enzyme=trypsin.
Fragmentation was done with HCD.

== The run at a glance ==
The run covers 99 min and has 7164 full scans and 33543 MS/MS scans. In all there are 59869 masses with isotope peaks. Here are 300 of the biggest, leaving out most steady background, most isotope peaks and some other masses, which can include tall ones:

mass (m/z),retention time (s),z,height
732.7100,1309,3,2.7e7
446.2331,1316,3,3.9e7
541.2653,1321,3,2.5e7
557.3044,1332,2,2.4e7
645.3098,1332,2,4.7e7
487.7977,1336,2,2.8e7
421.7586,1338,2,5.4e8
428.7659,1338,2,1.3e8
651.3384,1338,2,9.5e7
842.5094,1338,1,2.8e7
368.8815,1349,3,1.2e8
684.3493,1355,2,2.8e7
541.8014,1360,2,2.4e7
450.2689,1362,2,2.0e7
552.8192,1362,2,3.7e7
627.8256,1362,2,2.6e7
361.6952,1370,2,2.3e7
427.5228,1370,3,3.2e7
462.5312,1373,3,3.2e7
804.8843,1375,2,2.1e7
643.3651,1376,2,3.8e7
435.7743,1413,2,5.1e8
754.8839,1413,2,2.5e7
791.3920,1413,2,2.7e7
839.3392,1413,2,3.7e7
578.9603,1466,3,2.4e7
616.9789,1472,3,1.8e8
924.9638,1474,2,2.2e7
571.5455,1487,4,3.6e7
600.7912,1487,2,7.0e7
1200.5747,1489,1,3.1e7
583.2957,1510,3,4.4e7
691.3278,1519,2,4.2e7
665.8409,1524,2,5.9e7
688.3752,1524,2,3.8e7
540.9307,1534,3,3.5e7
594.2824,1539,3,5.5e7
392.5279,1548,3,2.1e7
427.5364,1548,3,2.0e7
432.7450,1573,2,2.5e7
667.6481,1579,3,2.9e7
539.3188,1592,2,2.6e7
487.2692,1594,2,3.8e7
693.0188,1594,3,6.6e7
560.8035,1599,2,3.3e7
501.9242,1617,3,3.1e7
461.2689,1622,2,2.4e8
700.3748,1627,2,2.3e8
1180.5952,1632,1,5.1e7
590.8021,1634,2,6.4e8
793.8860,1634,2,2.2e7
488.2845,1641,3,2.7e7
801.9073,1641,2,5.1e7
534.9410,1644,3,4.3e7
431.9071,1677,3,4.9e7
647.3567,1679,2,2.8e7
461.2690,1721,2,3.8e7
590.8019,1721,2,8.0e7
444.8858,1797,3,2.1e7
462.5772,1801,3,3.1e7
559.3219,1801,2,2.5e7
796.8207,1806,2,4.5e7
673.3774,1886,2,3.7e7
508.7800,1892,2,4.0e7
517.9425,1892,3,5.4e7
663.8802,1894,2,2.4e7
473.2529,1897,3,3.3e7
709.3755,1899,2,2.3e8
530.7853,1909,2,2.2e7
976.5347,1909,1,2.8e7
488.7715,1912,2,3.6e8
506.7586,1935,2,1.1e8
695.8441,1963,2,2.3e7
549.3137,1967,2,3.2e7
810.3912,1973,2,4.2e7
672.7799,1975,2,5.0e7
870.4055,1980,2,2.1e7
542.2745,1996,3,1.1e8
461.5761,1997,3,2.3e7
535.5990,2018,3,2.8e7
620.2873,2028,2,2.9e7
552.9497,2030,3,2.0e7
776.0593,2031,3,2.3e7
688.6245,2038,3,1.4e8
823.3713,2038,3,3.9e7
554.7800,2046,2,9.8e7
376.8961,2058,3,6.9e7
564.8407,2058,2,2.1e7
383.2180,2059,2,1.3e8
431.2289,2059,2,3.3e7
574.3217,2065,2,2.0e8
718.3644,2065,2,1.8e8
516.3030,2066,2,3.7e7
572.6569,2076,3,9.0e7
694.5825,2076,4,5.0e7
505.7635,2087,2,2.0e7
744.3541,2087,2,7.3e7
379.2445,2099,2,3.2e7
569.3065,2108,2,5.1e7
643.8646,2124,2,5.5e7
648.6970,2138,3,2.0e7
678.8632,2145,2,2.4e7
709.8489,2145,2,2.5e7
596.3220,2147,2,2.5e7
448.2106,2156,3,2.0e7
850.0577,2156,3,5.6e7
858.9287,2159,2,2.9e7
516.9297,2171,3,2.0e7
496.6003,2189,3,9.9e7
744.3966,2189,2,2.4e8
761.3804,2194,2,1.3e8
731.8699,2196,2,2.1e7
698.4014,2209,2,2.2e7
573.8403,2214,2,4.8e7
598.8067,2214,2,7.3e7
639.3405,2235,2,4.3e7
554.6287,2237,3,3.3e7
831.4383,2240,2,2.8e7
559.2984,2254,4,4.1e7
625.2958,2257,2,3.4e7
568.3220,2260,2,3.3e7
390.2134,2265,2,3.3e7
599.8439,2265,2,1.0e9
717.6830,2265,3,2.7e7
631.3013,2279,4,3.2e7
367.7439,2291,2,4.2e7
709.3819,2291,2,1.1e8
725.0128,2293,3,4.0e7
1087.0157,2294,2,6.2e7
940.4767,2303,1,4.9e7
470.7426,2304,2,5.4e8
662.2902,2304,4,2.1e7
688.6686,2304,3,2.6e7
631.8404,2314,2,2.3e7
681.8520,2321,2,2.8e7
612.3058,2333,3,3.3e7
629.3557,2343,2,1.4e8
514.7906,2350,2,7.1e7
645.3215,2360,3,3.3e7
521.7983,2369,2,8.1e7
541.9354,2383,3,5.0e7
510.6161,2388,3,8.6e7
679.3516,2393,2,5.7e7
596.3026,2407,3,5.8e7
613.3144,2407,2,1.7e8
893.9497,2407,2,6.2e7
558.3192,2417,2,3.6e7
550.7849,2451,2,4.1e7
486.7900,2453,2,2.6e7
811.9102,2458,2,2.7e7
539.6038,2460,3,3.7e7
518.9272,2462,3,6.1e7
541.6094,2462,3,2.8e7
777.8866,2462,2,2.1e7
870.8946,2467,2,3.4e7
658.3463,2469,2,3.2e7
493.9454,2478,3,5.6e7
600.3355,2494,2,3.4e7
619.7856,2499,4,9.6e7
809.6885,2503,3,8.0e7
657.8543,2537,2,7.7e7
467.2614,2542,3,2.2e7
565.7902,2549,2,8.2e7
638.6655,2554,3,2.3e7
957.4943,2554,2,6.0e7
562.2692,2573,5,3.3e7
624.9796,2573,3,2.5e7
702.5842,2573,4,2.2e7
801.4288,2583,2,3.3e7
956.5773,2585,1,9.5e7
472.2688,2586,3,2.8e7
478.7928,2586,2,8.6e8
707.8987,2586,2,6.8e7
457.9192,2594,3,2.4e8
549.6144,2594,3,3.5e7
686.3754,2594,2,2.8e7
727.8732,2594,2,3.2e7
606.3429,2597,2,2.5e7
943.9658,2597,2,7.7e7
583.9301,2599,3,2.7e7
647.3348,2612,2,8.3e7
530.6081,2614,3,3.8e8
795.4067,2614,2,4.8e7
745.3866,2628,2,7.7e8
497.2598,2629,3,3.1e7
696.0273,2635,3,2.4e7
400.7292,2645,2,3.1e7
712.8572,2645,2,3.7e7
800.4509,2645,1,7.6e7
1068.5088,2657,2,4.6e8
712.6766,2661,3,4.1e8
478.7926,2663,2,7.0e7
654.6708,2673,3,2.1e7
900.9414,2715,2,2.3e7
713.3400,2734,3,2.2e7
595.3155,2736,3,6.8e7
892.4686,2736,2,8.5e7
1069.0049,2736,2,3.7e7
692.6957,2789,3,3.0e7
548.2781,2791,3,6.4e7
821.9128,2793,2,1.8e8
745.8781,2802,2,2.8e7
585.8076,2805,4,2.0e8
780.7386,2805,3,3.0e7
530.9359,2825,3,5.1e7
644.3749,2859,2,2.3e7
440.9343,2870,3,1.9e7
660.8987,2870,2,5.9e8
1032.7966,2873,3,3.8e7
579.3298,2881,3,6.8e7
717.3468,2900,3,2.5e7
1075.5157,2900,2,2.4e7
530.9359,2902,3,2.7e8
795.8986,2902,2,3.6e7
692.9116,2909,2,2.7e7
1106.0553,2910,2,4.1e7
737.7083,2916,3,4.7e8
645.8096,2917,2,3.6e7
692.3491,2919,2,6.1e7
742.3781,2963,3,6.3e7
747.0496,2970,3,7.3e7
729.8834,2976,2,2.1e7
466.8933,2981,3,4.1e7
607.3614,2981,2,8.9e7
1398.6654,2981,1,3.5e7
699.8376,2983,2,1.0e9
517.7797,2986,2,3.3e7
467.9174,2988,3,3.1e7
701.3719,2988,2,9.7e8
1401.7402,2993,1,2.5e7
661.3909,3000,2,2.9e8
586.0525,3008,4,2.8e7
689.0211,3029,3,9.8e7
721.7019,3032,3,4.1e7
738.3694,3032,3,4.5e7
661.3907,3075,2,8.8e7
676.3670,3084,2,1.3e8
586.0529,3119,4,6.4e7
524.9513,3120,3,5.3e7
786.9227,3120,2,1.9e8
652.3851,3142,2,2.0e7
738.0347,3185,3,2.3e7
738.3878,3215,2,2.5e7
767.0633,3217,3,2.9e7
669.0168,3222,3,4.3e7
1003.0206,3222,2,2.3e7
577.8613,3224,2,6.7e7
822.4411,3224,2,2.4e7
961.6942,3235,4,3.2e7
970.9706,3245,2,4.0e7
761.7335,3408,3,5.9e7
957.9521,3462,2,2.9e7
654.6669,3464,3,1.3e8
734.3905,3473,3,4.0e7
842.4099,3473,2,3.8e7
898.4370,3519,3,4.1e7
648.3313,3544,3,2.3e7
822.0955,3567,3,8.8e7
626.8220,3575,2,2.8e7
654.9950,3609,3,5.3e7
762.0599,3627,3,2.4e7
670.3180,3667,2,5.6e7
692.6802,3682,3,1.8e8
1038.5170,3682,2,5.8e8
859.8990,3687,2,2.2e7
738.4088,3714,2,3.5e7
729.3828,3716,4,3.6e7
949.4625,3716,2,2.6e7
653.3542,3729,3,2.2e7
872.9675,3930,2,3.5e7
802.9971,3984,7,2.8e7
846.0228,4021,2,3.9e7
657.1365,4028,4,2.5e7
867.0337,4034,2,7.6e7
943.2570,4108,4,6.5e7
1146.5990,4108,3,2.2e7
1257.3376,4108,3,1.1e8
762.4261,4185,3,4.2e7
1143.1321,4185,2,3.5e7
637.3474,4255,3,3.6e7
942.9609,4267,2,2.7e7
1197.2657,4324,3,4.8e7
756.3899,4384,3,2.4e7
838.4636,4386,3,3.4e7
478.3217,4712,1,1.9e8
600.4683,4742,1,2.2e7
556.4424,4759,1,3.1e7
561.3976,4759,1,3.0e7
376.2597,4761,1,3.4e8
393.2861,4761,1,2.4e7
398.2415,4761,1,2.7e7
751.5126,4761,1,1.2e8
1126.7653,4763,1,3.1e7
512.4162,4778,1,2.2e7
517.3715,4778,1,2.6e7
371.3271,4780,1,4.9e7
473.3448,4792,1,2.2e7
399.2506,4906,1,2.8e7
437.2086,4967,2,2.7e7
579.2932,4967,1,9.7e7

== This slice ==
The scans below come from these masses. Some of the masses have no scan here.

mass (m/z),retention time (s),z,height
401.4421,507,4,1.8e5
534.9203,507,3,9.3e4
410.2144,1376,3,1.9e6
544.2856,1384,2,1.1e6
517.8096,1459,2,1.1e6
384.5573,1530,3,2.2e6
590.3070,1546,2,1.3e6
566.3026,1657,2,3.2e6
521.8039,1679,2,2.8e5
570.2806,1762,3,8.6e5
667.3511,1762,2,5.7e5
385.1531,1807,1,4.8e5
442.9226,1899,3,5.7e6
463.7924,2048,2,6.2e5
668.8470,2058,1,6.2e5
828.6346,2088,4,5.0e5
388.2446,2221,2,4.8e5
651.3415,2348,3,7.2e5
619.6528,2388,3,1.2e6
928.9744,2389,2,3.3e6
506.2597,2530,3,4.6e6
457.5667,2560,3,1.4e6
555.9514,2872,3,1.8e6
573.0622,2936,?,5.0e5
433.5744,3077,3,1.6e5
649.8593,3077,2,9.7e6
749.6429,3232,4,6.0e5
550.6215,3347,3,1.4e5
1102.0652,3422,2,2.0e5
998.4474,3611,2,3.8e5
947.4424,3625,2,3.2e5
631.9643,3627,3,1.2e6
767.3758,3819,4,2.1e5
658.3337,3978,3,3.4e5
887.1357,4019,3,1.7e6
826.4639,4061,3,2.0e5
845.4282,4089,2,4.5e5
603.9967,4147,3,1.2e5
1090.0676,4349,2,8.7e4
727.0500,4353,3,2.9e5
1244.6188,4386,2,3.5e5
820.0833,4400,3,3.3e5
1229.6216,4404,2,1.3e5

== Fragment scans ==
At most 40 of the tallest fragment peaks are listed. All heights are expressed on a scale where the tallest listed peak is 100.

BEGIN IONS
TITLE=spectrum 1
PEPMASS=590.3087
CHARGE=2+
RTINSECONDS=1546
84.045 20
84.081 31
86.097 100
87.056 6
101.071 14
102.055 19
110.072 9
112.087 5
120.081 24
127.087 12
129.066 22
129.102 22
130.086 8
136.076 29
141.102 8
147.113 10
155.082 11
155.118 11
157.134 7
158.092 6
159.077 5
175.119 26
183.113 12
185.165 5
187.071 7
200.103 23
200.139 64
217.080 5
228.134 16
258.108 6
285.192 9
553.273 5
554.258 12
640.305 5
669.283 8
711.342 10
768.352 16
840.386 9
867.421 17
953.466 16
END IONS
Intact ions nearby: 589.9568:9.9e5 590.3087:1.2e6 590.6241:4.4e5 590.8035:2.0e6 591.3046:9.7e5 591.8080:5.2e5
Call: AGAIVVDEYSR
Assignment confidence: 90%
Interpreted peaks: y1 +R (175.119), y4 +EYS (554.258), y5 +D (669.283), y6 +V (768.352), y7 +V (867.421), b2 +AG (129.066), b3 +A (200.103), y1-NH3 (158.092), a2 (101.071), imm. E-H2O (84.045), imm. L/I (86.097), imm. E (102.055), imm. R-NH3 (112.087), imm. Y (136.076)
Probable co-eluting peptide: NILEASYNTR/2 at m/z 590.80, with b2 (228.134), y4 (553.273), y5 (640.305), y6 (711.342), y7 (840.386), y8 (953.466)

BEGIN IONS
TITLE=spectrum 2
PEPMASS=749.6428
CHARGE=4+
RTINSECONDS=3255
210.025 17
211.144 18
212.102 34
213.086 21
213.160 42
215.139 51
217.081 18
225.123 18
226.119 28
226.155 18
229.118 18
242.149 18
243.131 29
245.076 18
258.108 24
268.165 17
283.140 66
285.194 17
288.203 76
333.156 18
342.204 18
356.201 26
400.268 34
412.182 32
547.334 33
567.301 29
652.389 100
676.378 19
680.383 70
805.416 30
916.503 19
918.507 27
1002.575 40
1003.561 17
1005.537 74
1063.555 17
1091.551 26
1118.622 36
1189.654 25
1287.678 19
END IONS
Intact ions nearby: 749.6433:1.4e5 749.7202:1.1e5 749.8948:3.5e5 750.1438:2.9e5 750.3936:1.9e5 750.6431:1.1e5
Call: AQRPNIPGQELGITSDEALSLEEFPKR
Assignment confidence: 90%
Interpreted peaks: y3 +PKR (400.268), y4 +F (547.334), y5 +E (676.378), y6 +E (805.416), y7 +L (918.507), y8 +S (1005.537), y9 +L (1118.622), y10 +A (1189.654), b3 +AQR (356.201), b5 +PN (567.301), b6 +I (680.383), b10 (1091.551), a6 (652.389), int(IPG) (268.165), int(PGQ) (283.140), int(PGQE) (412.182)

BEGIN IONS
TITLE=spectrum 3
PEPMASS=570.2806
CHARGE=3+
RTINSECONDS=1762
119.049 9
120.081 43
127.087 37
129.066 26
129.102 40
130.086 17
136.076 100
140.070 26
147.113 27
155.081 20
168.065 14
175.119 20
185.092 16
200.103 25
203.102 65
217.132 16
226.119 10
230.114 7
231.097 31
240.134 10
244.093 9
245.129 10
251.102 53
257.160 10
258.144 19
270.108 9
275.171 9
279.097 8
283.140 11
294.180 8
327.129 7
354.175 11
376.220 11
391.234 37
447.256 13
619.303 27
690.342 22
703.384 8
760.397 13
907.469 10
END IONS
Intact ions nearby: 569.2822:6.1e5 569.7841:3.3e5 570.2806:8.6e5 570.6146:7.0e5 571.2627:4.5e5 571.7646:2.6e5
Call: unidentified

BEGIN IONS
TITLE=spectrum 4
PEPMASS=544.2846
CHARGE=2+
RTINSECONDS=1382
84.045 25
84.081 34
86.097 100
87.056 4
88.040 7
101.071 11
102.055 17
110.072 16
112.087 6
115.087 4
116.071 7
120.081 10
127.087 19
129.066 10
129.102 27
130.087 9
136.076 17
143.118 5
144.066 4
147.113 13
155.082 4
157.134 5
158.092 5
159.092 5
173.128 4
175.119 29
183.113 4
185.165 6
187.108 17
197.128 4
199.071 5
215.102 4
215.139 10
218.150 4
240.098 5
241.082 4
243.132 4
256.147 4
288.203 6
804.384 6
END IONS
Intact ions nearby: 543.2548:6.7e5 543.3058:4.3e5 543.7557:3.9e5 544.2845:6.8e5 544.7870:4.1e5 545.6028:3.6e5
Call: EDVDVAVAAAK
Assignment confidence: 60%
Interpreted peaks: y1 +K (147.113), y2 +A (218.150), y1-H2O (129.102), y1-NH3 (130.087), a1 (102.055), imm. E-H2O (84.045), imm. K-NH3 (84.081), imm. D (88.040)

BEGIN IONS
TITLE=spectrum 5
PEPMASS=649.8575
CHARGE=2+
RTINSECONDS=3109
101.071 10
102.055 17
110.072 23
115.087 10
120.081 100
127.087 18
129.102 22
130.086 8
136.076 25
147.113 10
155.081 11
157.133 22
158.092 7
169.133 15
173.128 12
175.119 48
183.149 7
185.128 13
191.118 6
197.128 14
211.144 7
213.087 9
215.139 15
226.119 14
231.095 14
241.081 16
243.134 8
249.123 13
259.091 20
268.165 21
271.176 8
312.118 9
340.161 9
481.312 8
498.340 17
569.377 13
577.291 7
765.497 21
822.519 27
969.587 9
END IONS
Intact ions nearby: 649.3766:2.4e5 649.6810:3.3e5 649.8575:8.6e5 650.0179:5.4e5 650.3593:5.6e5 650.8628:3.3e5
Call: EEAFGPVAPLLR
Assignment confidence: 99%
Interpreted peaks: y1 +R (175.119), y4 +PLL (498.340), y5 +A (569.377), y7 +PV (765.497), y8 +G (822.519), y9 +F (969.587), b2 +EE (259.091), y1-NH3 (158.092), y2-NH3 (271.176), y4-NH3 (481.312), b2-H2O (241.081), b3-H2O (312.118), a1 (102.055), a2 (231.095), int(GP-CO) (127.087), int(GP) (155.081), int(PV-CO) (169.133), int(PL-CO) (183.149), int(PV) (197.128), int(PL) (211.144), int(PVA) (268.165), imm. F (120.081)

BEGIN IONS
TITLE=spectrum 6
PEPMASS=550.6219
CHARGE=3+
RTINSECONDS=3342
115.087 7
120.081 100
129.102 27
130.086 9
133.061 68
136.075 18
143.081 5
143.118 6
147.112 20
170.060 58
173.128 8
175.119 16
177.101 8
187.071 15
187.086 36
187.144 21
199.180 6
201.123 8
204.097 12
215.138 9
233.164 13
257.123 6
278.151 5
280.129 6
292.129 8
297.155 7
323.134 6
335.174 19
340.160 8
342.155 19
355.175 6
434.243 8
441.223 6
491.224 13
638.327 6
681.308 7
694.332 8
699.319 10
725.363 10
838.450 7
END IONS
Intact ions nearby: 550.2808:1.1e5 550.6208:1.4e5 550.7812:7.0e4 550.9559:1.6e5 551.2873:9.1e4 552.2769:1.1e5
Call: FGHVGNSILSGFVGMK
Assignment confidence: 99%
Interpreted peaks: y1 +K (147.112), y2 +M (278.151), y3 +G (335.174), y4 +V (434.243), y6 +GF (638.327), y7 +S (725.363), y8 +L (838.450), b3 +FGH (342.155), b4 +V (441.223), b7 +GNS (699.319), y1-H2O (129.102), y1-NH3 (130.086), b2-H2O (187.086), b7-H2O (681.308), a2 (177.101), int(SI-CO) (173.128), int(SI) (201.123), int(SGF) (292.129), imm. F (120.081)

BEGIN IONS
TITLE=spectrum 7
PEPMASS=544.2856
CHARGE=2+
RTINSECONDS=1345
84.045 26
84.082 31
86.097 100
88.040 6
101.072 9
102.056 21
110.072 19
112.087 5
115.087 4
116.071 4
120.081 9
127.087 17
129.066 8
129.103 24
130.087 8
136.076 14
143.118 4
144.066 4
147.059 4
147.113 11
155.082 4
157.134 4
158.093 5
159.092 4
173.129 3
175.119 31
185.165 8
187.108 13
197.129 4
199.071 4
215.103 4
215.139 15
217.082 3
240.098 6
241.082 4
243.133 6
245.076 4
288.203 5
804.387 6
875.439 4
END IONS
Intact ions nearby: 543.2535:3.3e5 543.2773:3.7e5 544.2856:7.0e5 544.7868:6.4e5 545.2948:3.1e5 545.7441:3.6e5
Call: EDVDVAVAAAK
Assignment confidence: 60%
Interpreted peaks: y1 +K (147.113), b2 +ED (245.076), y1-H2O (129.103), y1-NH3 (130.087), a1 (102.056), a2 (217.082), imm. E-H2O (84.045), imm. K-NH3 (84.082), imm. D (88.040)

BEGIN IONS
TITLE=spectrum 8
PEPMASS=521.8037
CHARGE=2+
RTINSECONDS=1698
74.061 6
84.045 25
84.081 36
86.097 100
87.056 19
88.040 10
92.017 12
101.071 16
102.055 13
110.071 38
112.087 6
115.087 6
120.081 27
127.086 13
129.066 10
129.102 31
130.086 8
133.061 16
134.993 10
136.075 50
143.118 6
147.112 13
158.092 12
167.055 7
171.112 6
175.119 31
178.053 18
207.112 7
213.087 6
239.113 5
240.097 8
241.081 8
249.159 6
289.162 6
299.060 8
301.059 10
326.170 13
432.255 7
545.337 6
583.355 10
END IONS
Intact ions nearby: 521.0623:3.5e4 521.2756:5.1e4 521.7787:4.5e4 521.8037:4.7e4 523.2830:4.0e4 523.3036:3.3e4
Call: QQQLLSGLR
Assignment confidence: 60%
Could also be: QQQLLSGIR 5%
The sequence fits with Ile and with Leu.
Interpreted peaks under the best match: y1 +R (175.119), y4 +SGL (432.255), y5 +L (545.337), y1-NH3 (158.092), b2-H2O (239.113), b2-NH3 (240.097), a1 (101.071), imm. Q-NH3 (84.045), imm. L/I (86.097), imm. R-NH3 (112.087)

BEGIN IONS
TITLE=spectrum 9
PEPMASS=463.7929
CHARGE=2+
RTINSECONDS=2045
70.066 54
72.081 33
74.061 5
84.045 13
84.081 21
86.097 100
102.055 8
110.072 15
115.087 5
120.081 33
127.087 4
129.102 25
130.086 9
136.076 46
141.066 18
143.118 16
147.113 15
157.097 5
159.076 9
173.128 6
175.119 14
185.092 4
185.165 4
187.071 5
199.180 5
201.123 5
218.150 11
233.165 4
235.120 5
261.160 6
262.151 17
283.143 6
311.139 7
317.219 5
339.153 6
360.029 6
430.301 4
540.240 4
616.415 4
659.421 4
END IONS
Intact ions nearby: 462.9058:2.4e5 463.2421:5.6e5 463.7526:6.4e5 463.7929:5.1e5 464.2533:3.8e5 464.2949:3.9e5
Call: GIPSILK[Carbamyl]R
Assignment confidence: 15%
Could also be: GRIPSVVAK 10%; [Carbamyl]-GIPSILKR 5%
Interpreted peaks under the best match: y1 +R (175.119), y5 (659.421), a2 (143.118), imm. P (70.066), imm. L/I (86.097)

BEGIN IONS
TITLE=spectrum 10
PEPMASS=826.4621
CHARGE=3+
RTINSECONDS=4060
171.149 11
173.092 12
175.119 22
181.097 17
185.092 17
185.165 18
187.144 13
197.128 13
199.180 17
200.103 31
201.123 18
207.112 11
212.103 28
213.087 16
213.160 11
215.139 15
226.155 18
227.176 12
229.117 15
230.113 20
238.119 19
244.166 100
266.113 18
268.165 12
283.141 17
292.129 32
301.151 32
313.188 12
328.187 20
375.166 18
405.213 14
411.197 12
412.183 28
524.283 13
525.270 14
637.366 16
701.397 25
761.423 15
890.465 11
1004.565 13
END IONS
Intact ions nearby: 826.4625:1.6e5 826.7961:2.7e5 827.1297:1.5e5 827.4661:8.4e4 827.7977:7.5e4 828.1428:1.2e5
Call: QTAQLIYQTALLESGFLLKDPK
Assignment confidence: 60%
Interpreted peaks: y2 +PK (244.166), y9 (1004.565), b2 +QT (230.113), b3 +A (301.151), y2-H2O (226.155), b2-H2O (212.103), b2-NH3 (213.087), b3-H2O (283.141), b4-H2O (411.197), b4-NH3 (412.183), b5-H2O (524.283), b5-NH3 (525.270), b6-H2O (637.366), int(SGF) (292.129), int(AQL) (313.188), int(IYQ) (405.213)

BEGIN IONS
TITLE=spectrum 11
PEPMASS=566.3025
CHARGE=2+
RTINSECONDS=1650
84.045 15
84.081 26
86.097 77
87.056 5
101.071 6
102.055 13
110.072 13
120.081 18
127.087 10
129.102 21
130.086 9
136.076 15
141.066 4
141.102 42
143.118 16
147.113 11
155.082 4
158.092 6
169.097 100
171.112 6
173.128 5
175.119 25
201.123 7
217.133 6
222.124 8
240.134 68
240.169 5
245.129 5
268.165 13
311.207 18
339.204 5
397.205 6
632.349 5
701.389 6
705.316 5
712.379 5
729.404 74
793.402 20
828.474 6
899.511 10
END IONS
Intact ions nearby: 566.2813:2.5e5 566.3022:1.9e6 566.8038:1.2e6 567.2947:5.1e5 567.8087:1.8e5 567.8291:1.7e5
Call: APAVPFM[Oxidation]QVR
Assignment confidence: 90%
Interpreted peaks: y1 +R (175.119), y6 (793.402), y6++ (397.205), b2 +AP (169.097), b3 +A (240.134), b4 +V (339.204), y1-NH3 (158.092), y5-CH4SO (632.349), y6-CH4SO (729.404), y7-CH4SO (828.474), y8-CH4SO (899.511), b3-H2O (222.124), a2 (141.102), a4 (311.207), int(AV-CO) (143.118), int(AV) (171.112), int(PF-CO) (217.133), int(PF) (245.129), int(PAV) (268.165), imm. Q-NH3 (84.045), imm. Q (101.071), imm. F (120.081)

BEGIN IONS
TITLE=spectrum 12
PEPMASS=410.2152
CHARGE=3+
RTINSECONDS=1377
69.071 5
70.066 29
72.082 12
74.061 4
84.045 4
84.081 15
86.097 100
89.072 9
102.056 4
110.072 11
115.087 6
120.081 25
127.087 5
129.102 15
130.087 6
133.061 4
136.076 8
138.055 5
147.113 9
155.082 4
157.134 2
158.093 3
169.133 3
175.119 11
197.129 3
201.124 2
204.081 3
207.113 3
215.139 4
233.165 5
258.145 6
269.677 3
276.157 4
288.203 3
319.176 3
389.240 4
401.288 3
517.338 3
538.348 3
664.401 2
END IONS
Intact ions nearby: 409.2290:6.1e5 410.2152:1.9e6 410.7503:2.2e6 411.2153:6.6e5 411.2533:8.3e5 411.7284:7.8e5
Call: AC[Carbamidomethyl]AM[Oxidation]AGLHILR
Assignment confidence: 90%
Interpreted peaks: y1 +R (175.119), y2 +L (288.203), y3 +I (401.288), y4 +H (538.348), y4++ (269.677), y1-NH3 (158.093), a2 (204.081), imm. L/I (86.097), imm. H (110.072)

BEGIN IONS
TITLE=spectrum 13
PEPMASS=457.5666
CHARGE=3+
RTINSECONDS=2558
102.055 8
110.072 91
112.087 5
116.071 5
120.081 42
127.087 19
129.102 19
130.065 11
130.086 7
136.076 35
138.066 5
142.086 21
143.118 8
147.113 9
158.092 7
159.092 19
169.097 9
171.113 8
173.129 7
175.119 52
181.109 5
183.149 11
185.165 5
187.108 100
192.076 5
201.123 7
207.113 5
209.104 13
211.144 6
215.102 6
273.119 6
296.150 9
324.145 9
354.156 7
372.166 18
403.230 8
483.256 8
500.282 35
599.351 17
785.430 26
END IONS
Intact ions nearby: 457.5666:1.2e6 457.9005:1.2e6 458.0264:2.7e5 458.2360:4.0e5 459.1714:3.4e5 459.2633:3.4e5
Call: DVYAHWVPLDR
Assignment confidence: 99%
Interpreted peaks: y1 +R (175.119), y3 +LD (403.230), y4 +P (500.282), y5 +V (599.351), y6 +W (785.430), b2 +DV (215.102), y1-NH3 (158.092), y2-NH3 (273.119), y4-NH3 (483.256), a2 (187.108), int(AH-CO) (181.109), int(PL-CO) (183.149), int(AH) (209.104), int(PL) (211.144), int(HW-CO) (296.150), int(HW) (324.145), int(YAH) (372.166), imm. H (110.072), imm. R-NH3 (112.087), imm. Y (136.076), imm. W (159.092)

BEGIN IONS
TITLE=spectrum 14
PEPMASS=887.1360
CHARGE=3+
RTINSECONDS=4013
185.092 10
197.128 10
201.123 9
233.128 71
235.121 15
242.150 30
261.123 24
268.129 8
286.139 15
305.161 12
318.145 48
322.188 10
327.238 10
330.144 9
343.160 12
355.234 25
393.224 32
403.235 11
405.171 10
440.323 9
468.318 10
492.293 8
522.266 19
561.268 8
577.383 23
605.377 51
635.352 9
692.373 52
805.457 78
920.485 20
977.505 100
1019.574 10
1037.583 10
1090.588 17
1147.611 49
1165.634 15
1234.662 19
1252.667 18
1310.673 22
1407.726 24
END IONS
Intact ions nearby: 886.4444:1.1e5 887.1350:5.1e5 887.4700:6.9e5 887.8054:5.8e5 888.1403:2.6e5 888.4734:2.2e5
Call: AGILLHPTSFQSPYGIGDLGIEAFR
Assignment confidence: 99%
Interpreted peaks: y2 +FR (322.188), y3 +A (393.224), y4 +E (522.266), y5 +I (635.352), y6 +G (692.373), y7 +L (805.457), y7++ (403.235), y8 +D (920.485), y9 +G (977.505), y10 +I (1090.588), y11 +G (1147.611), y12 +Y (1310.673), y13 +P (1407.726), b3 +AGI (242.150), b4 +L (355.234), b5 +L (468.318), b6 +H (605.377), b10 (1037.583), b11 +Q (1165.634), b12 +S (1252.667), y2-NH3 (305.161), b10-H2O (1019.574), b12-H2O (1234.662), a4 (327.238), a5 (440.323), a6 (577.383), int(SP) (185.092), int(PY-CO) (233.128), int(HP) (235.121), int(PY) (261.123), int(PTS-H2O) (268.129), int(PTS) (286.139), int(PYG) (318.145), int(GIGD) (343.160), int(PTSFQ) (561.268)

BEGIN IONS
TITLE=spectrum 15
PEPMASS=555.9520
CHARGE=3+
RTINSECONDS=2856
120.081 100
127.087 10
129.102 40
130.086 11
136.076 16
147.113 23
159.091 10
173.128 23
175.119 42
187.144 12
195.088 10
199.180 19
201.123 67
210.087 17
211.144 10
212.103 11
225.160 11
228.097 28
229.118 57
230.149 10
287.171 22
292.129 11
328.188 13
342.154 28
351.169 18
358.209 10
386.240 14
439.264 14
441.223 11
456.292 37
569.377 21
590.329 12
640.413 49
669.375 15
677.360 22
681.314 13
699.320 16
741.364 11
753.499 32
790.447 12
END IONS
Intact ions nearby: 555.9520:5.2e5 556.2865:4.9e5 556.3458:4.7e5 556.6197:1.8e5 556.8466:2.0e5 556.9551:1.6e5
Compared with scan 6, this peptide measures about 15.99 Da heavier. Shared peaks include scan 6's b3, b4, b7 and y1. Shifted by that mass: that scan's y3 to 351.169, y7 to 741.364.
Call: FGHVGNSILSGFVGM[Oxidation]K
Assignment confidence: 90%
Interpreted peaks: y1 +K (147.113), y3 +GM[Oxidation] (351.169), y7 (741.364), b3 +FGH (342.154), b4 +V (441.223), b7 +GNS (699.320), y1-H2O (129.102), y1-NH3 (130.086), y2-CH4SO (230.149), y3-CH4SO (287.171), y4-CH4SO (386.240), y6-CH4SO (590.329), y7-CH4SO (677.360), y8-CH4SO (790.447), b7-H2O (681.314), int(SGF) (292.129), imm. F (120.081)

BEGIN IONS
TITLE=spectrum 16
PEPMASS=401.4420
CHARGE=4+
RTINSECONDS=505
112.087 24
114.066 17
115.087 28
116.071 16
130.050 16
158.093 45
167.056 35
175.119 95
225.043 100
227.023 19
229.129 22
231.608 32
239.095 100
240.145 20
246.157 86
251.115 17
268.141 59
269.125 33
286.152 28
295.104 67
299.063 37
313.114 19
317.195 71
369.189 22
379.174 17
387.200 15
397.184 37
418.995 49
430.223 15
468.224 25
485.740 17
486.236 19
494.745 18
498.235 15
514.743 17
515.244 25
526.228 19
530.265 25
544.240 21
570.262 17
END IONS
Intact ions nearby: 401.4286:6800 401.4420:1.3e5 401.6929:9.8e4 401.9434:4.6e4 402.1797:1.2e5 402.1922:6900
Call: EREEAEREQEAAR
Assignment confidence: 99%
Interpreted peaks: y1 +R (175.119), y2 +A (246.157), y3 +A (317.195), y7++ (430.223), y8++ +E (494.745), y9++ +A (530.265), b2 +ER (286.152), b4 +EE (544.240), y1-NH3 (158.093), y2-NH3 (229.129), y8-H2O++ (485.740), y8-NH3++ (486.236), b2-H2O (268.141), b2-NH3 (269.125), b4-H2O (526.228), b9-H2O++ (570.262), a3 (387.200), precursor-NH3++++ (397.184), imm. R-NH3 (112.087)

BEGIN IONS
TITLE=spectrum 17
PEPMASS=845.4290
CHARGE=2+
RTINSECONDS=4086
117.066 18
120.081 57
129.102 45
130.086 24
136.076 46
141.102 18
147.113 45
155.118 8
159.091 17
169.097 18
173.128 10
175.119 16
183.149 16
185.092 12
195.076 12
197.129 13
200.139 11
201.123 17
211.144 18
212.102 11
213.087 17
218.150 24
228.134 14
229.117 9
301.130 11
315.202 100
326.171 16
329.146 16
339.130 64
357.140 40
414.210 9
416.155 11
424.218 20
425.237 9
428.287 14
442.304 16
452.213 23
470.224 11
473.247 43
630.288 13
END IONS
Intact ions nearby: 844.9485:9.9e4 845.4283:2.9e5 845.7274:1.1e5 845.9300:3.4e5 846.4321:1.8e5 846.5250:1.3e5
Call: [Gln->pyro-Glu]-QTGSLYTDWNLLPAK
Assignment confidence: 99%
Interpreted peaks: y1 +K (147.113), y2 +A (218.150), y3 +P (315.202), y4 +L (428.287), b2 +[Gln->pyro-Glu]-QT (213.087), b4 +GS (357.140), b5 +L (470.224), y1-H2O (129.102), y1-NH3 (130.086), y2-H2O (200.139), y2-NH3 (201.123), b2-H2O (195.076), b4-H2O (339.130), b5-H2O (452.213), a2 (185.092), a4 (329.146), int(PA-CO) (141.102), int(PA) (169.097), int(LP-CO) (183.149), int(LP) (211.144), int(NL) (228.134), int(WN) (301.130), int(WNL) (414.210), int(DWN) (416.155), imm. Y (136.076), imm. W (159.091)

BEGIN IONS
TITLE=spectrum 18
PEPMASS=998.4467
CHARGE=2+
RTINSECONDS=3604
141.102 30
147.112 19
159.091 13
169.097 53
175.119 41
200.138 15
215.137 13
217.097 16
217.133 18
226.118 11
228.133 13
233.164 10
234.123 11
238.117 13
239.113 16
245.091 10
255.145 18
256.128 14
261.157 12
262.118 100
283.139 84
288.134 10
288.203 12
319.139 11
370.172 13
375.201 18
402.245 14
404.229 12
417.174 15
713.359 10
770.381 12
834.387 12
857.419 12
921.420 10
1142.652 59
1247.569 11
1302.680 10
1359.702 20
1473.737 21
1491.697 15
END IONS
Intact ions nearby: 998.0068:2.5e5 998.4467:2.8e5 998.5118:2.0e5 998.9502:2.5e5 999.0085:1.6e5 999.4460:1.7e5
Call: SAPANPFGDAFSGPEM[Oxidation]WAK
Assignment confidence: 90%
Interpreted peaks: y1 +K (147.112), y3 +WA (404.229), y7 (834.387), y8 +S (921.420), b3 +SAP (256.128), y2-H2O (200.138), y6-CH4SO (713.359), y7-CH4SO (770.381), y8-CH4SO (857.419), y12-CH4SO (1247.569), y14-CH4SO (1491.697), b3-H2O (238.117), a3 (228.133), imm. W (159.091)

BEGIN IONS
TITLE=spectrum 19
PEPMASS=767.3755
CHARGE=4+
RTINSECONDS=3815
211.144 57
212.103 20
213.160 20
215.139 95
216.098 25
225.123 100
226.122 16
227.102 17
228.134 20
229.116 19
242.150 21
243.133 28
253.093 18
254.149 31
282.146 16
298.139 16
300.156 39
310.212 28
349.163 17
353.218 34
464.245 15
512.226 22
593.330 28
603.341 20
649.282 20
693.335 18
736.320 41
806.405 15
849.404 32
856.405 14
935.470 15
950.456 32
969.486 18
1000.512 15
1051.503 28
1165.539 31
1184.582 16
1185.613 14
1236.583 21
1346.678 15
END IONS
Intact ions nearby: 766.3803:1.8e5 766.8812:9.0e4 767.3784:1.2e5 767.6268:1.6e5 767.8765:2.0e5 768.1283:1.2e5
Call: ELGVPIVMHDYLTGGFTANTTLSHYC[Carbamidomethyl]R[Methyl]
Assignment confidence: 40%
Interpreted peaks: y2 +C[Carbamidomethyl]R[Methyl] (349.163), y3 +Y (512.226), y4 +H (649.282), y5 +S (736.320), y6 +L (849.404), y7 +T (950.456), y8 +T (1051.503), y9 +N (1165.539), y10 +A (1236.583), b2 +EL (243.133), b3 +G (300.156), b2-H2O (225.123), b3-H2O (282.146), a2 (215.139), int(PI) (211.144), int(IV) (213.160), int(NT) (216.098), int(HD) (253.093), int(GVP) (254.149), int(VPI) (310.212), int(PIVMHD) (693.335)

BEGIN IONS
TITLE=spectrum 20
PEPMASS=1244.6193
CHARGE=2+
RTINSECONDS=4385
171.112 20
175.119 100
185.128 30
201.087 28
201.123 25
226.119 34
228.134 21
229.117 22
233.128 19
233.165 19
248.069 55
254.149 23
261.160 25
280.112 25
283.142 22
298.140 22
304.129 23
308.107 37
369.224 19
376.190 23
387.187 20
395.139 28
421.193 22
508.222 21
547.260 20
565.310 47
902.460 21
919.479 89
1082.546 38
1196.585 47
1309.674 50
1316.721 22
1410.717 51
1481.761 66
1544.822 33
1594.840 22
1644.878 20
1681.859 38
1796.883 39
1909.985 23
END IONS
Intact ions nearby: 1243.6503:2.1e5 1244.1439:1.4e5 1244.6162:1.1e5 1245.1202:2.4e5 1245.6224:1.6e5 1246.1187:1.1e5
Call: LASC[Carbamidomethyl]FLDSLATLNYPAWGYGLR
Assignment confidence: 99%
Interpreted peaks: y1 +R (175.119), y5 (565.310), y8 +PAW (919.479), y9 +Y (1082.546), y10 +N (1196.585), y11 +L (1309.674), y12 +T (1410.717), y13 +A (1481.761), y14 +L (1594.840), y15 +S (1681.859), y16 +D (1796.883), y17 +L (1909.985), b2 +LA (185.128), y8-NH3 (902.460), b3-H2O (254.149), int(GL) (171.112), int(SL) (201.123), int(LN) (228.134), int(LD) (229.117), int(FL-CO) (233.165), int(SC[Carbamidomethyl]) (248.069), int(FL) (261.160), int(C[Carbamidomethyl]F-CO) (280.112), int(C[Carbamidomethyl]F) (308.107), int(FLD) (376.190), int(DSLA) (387.187), int(SC[Carbamidomethyl]F) (395.139), int(C[Carbamidomethyl]FL) (421.193), int(SC[Carbamidomethyl]FL) (508.222)

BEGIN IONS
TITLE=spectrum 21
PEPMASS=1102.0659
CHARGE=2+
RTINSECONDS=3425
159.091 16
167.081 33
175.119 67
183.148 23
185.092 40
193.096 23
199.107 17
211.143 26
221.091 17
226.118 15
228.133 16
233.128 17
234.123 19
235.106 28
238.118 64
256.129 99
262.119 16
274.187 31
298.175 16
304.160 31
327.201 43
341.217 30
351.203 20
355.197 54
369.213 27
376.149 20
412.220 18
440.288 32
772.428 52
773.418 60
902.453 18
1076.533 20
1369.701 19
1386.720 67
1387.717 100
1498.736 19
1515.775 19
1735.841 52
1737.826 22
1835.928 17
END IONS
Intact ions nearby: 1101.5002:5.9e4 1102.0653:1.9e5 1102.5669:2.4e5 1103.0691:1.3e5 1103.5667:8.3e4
Call: IPSAVGYQPTLSTDLGGLQ[Deamidated]ER
Assignment confidence: 80%
Could also be: IPSAVGYQ[Deamidated]PTLSTDLGGLQER 5%
The doubt is over which residue is modified.
Interpreted peaks under the best match: y1 +R (175.119), y2 +E (304.160), y7 (773.418), y10 +STD (1076.533), y13 +PTL (1387.717), y14 +Q (1515.775), y16 +GY (1735.841), b2 +IP (211.143), b3 +S (298.175), b4 +A (369.213), y13-H2O (1369.701), y14-NH3 (1498.736), b4-H2O (351.203), a2 (183.148), a4 (341.217), int(AVG) (228.133), int(PSA-H2O) (238.118), int(PSA) (256.129), int(PSAV) (355.197), int(PSAVG) (412.220)

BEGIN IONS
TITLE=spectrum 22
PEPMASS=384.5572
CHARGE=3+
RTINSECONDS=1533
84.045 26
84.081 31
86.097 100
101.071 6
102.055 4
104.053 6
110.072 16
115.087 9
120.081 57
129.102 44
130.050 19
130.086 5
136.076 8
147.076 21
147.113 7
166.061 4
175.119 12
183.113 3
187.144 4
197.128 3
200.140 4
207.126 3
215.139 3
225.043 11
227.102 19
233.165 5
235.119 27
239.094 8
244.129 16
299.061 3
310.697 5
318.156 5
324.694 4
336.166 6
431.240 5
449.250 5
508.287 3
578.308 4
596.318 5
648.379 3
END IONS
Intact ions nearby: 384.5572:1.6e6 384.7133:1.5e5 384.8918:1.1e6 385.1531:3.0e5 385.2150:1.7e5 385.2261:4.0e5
Call: AKPHTIFLPQ
Assignment confidence: 30%
Could also be: AKPHTLFLPQ 30%
The sequence fits with Ile and with Leu.
Interpreted peaks under the best match: y1 +Q (147.076), y2 +P (244.129), b2 +AK (200.140), b6 (648.379), b6++ (324.694), y1-NH3 (130.050), y2-NH3 (227.102), b2-NH3 (183.113), int(TI-CO) (187.144), int(TI-H2O) (197.128), int(PH-CO) (207.126), int(TI) (215.139), int(PH) (235.119), int(PHT-H2O) (318.156), int(PHT) (336.166), int(PHTI) (449.250), int(PHTIF) (596.318), imm. Q-NH3 (84.045), imm. K-NH3 (84.081), imm. L/I (86.097), imm. Q (101.071), imm. H (110.072), imm. F (120.081)

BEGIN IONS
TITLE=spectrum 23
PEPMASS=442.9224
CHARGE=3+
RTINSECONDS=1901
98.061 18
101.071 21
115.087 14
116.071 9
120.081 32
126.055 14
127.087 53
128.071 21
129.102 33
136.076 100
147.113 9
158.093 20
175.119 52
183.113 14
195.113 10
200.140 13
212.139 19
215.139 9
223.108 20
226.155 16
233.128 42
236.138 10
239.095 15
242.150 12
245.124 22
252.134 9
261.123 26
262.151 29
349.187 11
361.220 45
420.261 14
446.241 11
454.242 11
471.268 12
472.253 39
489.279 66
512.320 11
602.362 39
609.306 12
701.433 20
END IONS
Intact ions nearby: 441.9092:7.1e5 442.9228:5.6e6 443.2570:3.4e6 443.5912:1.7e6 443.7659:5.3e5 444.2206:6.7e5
Call: YPPPK[Carbamyl]VIQVSR
Assignment confidence: 65%
Could also be: [Carbamyl]-YPPPKVIQVSR 20%
The doubt is over which residue is modified.
Interpreted peaks under the best match: y1 +R (175.119), y2 +S (262.151), y3 +V (361.220), y4 +Q (489.279), y5 +I (602.362), y6 +V (701.433), b2 +YP (261.123), y1-NH3 (158.093), y2-NH3 (245.124), y4-H2O (471.268), y4-NH3 (472.253), y4-H2O++ (236.138), b5-NH3 (609.306), a2 (233.128), int(PP) (195.113), int(IQ) (242.150), int(K[Carbamyl]VIQ) (512.320), imm. Q (101.071), imm. Y (136.076)

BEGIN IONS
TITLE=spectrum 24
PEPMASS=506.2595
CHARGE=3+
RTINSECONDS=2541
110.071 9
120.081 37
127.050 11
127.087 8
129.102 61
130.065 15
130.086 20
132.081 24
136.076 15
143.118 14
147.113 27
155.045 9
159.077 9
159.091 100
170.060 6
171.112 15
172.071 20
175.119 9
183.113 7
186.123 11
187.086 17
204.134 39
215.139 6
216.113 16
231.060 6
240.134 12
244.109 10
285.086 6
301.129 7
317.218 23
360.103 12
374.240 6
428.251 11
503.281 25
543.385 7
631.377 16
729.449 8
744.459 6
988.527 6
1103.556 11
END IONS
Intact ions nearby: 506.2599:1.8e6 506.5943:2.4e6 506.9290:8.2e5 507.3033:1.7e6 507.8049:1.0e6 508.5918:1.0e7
Call: LGGWDDEIKGELGK
Assignment confidence: 99%
Interpreted peaks: y1 +K (147.113), y2 +G (204.134), y3 +L (317.218), y5 +GE (503.281), y6 +K (631.377), y7 +I (744.459), y9 +DE (988.527), y10 +D (1103.556), b2 +LG (171.112), y1-H2O (129.102), y1-NH3 (130.086), y2-H2O (186.123), y4-H2O (428.251), a2 (143.118), int(GW-CO) (216.113), int(DD) (231.060), int(GW) (244.109), int(GGW) (301.129), int(DDE) (360.103), imm. W (159.091)

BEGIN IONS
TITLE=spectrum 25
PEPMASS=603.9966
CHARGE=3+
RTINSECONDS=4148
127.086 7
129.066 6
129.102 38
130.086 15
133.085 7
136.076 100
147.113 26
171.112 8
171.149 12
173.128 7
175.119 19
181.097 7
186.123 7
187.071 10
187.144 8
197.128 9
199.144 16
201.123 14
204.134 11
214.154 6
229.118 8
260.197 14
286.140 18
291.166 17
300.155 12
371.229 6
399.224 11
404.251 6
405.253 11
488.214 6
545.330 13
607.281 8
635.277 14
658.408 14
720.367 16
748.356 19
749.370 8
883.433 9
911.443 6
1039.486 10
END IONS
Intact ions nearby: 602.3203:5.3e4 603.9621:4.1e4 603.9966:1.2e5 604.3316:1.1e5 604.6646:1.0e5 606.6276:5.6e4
Call: SDREFLYQILGEVIK
Assignment confidence: 99%
Interpreted peaks: y1 +K (147.113), y2 +I (260.197), y5 +GEV (545.330), y6 +L (658.408), b4 (488.214), b5 +F (635.277), b6 +L (748.356), b7 +Y (911.443), b8 +Q (1039.486), y1-H2O (129.102), y1-NH3 (130.086), a5 (607.281), a6 (720.367), a7 (883.433), int(LG) (171.112), int(GE) (187.071), int(EV-CO) (201.123), int(EV) (229.118), int(GEV) (286.140), int(LGE) (300.155), int(LGEV) (399.224), imm. Y (136.076)

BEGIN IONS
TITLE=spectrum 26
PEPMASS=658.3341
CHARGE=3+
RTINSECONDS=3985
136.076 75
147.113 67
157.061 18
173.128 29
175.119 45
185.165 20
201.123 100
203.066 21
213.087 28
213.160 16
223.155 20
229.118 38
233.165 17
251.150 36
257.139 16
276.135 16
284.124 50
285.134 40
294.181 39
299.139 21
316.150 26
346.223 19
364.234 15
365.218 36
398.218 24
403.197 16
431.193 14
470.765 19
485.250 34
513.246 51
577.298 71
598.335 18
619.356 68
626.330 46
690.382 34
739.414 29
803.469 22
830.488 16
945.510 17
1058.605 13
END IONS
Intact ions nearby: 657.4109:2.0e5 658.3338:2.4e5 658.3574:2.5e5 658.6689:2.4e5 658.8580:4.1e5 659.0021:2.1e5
Call: SDLFQM[Oxidation]LLDM[Oxidation]KPSFIR
Assignment confidence: 90%
Interpreted peaks: y1 +R (175.119), y5 (619.356), b2 +SD (203.066), b3 +L (316.150), y6-H2O++ (365.218), y7-CH4SO (830.488), y8-CH4SO (945.510), y9-CH4SO (1058.605)

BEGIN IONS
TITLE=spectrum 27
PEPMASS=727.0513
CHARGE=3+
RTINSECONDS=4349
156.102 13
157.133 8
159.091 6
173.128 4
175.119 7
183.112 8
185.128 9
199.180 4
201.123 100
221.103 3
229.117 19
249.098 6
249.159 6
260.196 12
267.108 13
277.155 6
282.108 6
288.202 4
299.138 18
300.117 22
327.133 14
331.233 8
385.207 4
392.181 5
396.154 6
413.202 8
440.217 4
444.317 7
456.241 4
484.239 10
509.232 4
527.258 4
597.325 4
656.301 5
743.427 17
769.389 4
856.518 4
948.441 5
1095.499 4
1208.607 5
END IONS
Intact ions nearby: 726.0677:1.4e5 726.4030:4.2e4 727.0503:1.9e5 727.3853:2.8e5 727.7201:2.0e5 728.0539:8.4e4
Call: DIYYLLEHEFLPSDLALK
Assignment confidence: 90%
Interpreted peaks: y2 +LK (260.196), y3 +A (331.233), y4 +L (444.317), y7 +PSD (743.427), y8 +L (856.518), b2 +DI (229.117), b3 +Y (392.181), a2 (201.123), int(LA-CO) (157.133), int(LA) (185.128), int(EH-H2O) (249.098), int(IY-CO) (249.159), int(EH) (267.108), int(IY) (277.155), int(PSD-H2O) (282.108), int(YY-CO) (299.138), int(PSD) (300.117), int(YY) (327.133), int(LPSD) (413.202), int(IYY) (440.217), int(PSDLA) (484.239), int(LEHE) (509.232), int(HEFL) (527.258), int(PSDLAL) (597.325)

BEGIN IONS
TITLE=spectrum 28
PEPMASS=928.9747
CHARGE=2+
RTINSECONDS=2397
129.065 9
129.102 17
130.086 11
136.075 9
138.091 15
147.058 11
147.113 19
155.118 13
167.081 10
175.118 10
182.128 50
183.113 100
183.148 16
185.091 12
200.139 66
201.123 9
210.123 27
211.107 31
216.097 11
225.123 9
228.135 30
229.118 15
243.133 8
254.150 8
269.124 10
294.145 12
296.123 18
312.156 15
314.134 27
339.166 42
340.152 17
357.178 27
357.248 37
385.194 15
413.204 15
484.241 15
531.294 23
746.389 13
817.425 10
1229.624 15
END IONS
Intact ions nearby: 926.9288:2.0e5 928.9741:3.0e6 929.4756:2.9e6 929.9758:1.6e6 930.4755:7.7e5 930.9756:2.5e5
Call: QVELSAPSEVASQC[Propionamide]PLK
Assignment confidence: 90%
Interpreted peaks: y1 +K (147.113), y3 +PL (357.248), y4 +C[Propionamide] (531.294), y6 +SQ (746.389), y7 +A (817.425), y11 (1229.624), b2 +QV (228.135), b3 +E (357.178), y1-H2O (129.102), y1-NH3 (130.086), b2-H2O (210.123), b2-NH3 (211.107), b3-H2O (339.166), b3-NH3 (340.152), a2 (200.139), int(PS-H2O) (167.081), int(LS-H2O) (183.113), int(PS) (185.091), int(LS) (201.123), int(SQ) (216.097), int(EL-H2O) (225.123), int(VE) (229.118), int(EL) (243.133), int(PSE-H2O) (296.123), int(PSE) (314.134), int(C[Propionamide]PL) (385.194), int(PSEV) (413.204), int(PSEVA) (484.241)

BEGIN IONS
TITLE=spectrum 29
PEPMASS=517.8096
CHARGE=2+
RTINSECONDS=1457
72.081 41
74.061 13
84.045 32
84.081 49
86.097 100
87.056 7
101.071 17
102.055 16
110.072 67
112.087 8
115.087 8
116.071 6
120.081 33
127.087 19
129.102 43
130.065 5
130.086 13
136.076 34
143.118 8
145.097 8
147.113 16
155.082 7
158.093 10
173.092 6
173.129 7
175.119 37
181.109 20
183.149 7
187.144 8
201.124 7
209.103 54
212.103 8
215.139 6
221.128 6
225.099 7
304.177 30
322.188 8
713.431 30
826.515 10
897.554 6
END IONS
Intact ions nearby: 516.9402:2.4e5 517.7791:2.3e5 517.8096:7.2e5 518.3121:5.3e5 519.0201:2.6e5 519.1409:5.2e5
Call: HAIPISLAGR
Assignment confidence: 90%
Interpreted peaks: y1 +R (175.119), y7 (713.431), y8 +I (826.515), y9 +A (897.554), b2 +HA (209.103), b3 +I (322.188), y1-NH3 (158.093), b3-H2O (304.177), a2 (181.109), int(IS-CO) (173.129), int(IS) (201.124), imm. L/I (86.097), imm. H (110.072), imm. R-NH3 (112.087)

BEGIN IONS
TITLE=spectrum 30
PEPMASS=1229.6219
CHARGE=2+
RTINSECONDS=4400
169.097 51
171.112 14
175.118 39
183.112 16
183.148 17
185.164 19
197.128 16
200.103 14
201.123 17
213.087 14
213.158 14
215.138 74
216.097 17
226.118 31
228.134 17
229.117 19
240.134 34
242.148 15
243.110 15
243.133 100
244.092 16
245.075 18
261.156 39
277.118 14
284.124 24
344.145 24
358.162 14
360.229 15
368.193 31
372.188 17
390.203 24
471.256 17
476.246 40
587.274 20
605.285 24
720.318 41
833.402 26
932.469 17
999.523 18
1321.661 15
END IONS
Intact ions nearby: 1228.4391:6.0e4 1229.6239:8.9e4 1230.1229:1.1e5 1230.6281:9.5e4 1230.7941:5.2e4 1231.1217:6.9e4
Call: IEIDDPAAQAIEFLVIDESQNK
Assignment confidence: 90%
Interpreted peaks: y2 +NK (261.156), y4 +SQ (476.246), y5 +E (605.285), y6 +D (720.318), y7 +I (833.402), y8 +V (932.469), y11 +EFL (1321.661), b2 +IE (243.133), y3-NH3 (372.188), y5-H2O (587.274), a2 (215.138), int(PA) (169.097), int(LV-CO) (185.164), int(AQ) (200.103), int(ID-CO) (201.123), int(DP) (213.087), int(LV) (213.158), int(SQ) (216.097), int(ID) (229.117), int(PAA) (240.134), int(QN) (243.110), int(DE) (245.075), int(EF) (277.118), int(DPA) (284.124), int(IDD) (344.145), int(EID) (358.162), int(FLV) (360.229), int(PAAQ) (368.193), int(IEF) (390.203)

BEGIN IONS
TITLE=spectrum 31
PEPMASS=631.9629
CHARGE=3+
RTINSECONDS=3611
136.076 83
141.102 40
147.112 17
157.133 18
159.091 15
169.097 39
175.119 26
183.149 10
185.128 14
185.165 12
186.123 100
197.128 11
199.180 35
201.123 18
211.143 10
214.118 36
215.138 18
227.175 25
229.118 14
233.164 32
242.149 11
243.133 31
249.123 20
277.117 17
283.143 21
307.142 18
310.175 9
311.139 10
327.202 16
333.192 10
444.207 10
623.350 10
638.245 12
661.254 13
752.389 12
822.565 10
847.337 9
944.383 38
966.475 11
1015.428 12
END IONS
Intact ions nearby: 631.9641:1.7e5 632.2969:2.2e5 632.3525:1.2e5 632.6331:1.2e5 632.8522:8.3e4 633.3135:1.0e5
Call: NVLLEFYAPWC[Carbamidomethyl]GHC[Carbamidomethyl]K
Assignment confidence: 99%
Interpreted peaks: y1 +K (147.112), y2 +C[Carbamidomethyl] (307.142), y3 +H (444.207), y5 +C[Carbamidomethyl]G (661.254), y6 +W (847.337), y7 +P (944.383), y8 +A (1015.428), b2 +NV (214.118), b3 +L (327.202), b3-NH3 (310.175), a2 (186.123), int(AP-CO) (141.102), int(AP) (169.097), int(LL-CO) (199.180), int(LE-CO) (215.138), int(LL) (227.175), int(LE) (243.133), int(EF-CO) (249.123), int(EF) (277.117), int(FY-CO) (283.143), int(FY) (311.139), int(PWC[Carbamidomethyl]GH) (638.245), imm. Y (136.076), imm. W (159.091)

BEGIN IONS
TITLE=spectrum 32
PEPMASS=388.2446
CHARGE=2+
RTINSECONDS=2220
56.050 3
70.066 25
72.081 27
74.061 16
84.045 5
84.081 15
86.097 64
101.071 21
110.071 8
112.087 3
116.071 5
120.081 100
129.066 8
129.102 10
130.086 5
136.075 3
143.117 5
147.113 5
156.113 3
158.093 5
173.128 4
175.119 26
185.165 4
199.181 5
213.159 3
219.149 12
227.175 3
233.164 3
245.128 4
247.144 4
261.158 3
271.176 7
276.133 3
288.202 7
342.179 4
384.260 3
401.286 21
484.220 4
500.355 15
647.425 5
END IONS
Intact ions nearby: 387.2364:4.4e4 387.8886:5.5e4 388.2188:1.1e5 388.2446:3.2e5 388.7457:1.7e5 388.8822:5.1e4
Call: GAFVLLR
Assignment confidence: 98%
Interpreted peaks: y1 +R (175.119), y2 +L (288.202), y3 +L (401.286), y4 +V (500.355), y5 +F (647.425), b2 +GA (129.066), b3 +F (276.133), y1-NH3 (158.093), y2-NH3 (271.176), y3-NH3 (384.260), a2 (101.071), int(VL-CO) (185.165), int(LL-CO) (199.181), int(VL) (213.159), int(FV-CO) (219.149), int(LL) (227.175), int(FV) (247.144), imm. V (72.081), imm. L/I (86.097), imm. R-NH3 (112.087), imm. F (120.081)

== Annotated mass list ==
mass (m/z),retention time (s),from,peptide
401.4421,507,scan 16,EREEAEREQEAAR
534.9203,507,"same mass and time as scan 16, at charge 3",EREEAEREQEAAR
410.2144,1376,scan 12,AC[Carbamidomethyl]AM[Oxidation]AGLHILR
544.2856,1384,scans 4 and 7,EDVDVAVAAAK (uncertain)
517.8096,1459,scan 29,HAIPISLAGR
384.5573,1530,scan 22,AKPHTIFLPQ (only a guess)
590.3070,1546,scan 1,AGAIVVDEYSR
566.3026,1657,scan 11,APAVPFM[Oxidation]QVR
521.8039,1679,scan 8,QQQLLSGLR (uncertain)
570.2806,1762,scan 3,not assigned
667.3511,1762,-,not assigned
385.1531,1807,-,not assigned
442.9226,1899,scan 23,YPPPK[Carbamyl]VIQVSR (site uncertain)
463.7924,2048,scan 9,GIPSILK[Carbamyl]R (only a guess)
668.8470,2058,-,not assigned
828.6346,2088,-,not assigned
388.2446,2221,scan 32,GAFVLLR
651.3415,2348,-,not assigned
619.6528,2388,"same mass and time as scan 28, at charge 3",QVELSAPSEVASQC[Propionamide]PLK
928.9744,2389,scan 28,QVELSAPSEVASQC[Propionamide]PLK
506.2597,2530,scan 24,LGGWDDEIKGELGK
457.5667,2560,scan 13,DVYAHWVPLDR
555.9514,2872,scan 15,FGHVGNSILSGFVGM[Oxidation]K
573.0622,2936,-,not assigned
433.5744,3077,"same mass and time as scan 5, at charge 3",EEAFGPVAPLLR
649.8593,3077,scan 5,EEAFGPVAPLLR
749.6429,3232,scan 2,AQRPNIPGQELGITSDEALSLEEFPKR
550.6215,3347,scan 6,FGHVGNSILSGFVGMK
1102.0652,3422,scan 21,IPSAVGYQPTLSTDLGGLQ[Deamidated]ER (site uncertain)
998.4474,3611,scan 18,SAPANPFGDAFSGPEM[Oxidation]WAK
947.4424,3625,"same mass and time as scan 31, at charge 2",NVLLEFYAPWC[Carbamidomethyl]GHC[Carbamidomethyl]K
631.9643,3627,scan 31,NVLLEFYAPWC[Carbamidomethyl]GHC[Carbamidomethyl]K
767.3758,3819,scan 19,ELGVPIVMHDYLTGGFTANTTLSHYC[Carbamidomethyl]R[Methyl] (only a guess)
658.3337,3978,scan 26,SDLFQM[Oxidation]LLDM[Oxidation]KPSFIR
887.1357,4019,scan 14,AGILLHPTSFQSPYGIGDLGIEAFR
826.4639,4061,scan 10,QTAQLIYQTALLESGFLLKDPK (uncertain)
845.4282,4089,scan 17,[Gln->pyro-Glu]-QTGSLYTDWNLLPAK
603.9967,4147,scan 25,SDREFLYQILGEVIK
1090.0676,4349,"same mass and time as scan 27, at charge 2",DIYYLLEHEFLPSDLALK
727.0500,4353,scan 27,DIYYLLEHEFLPSDLALK
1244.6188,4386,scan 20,LASC[Carbamidomethyl]FLDSLATLNYPAWGYGLR
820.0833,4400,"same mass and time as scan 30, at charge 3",IEIDDPAAQAIEFLVIDESQNK
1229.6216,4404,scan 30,IEIDDPAAQAIEFLVIDESQNK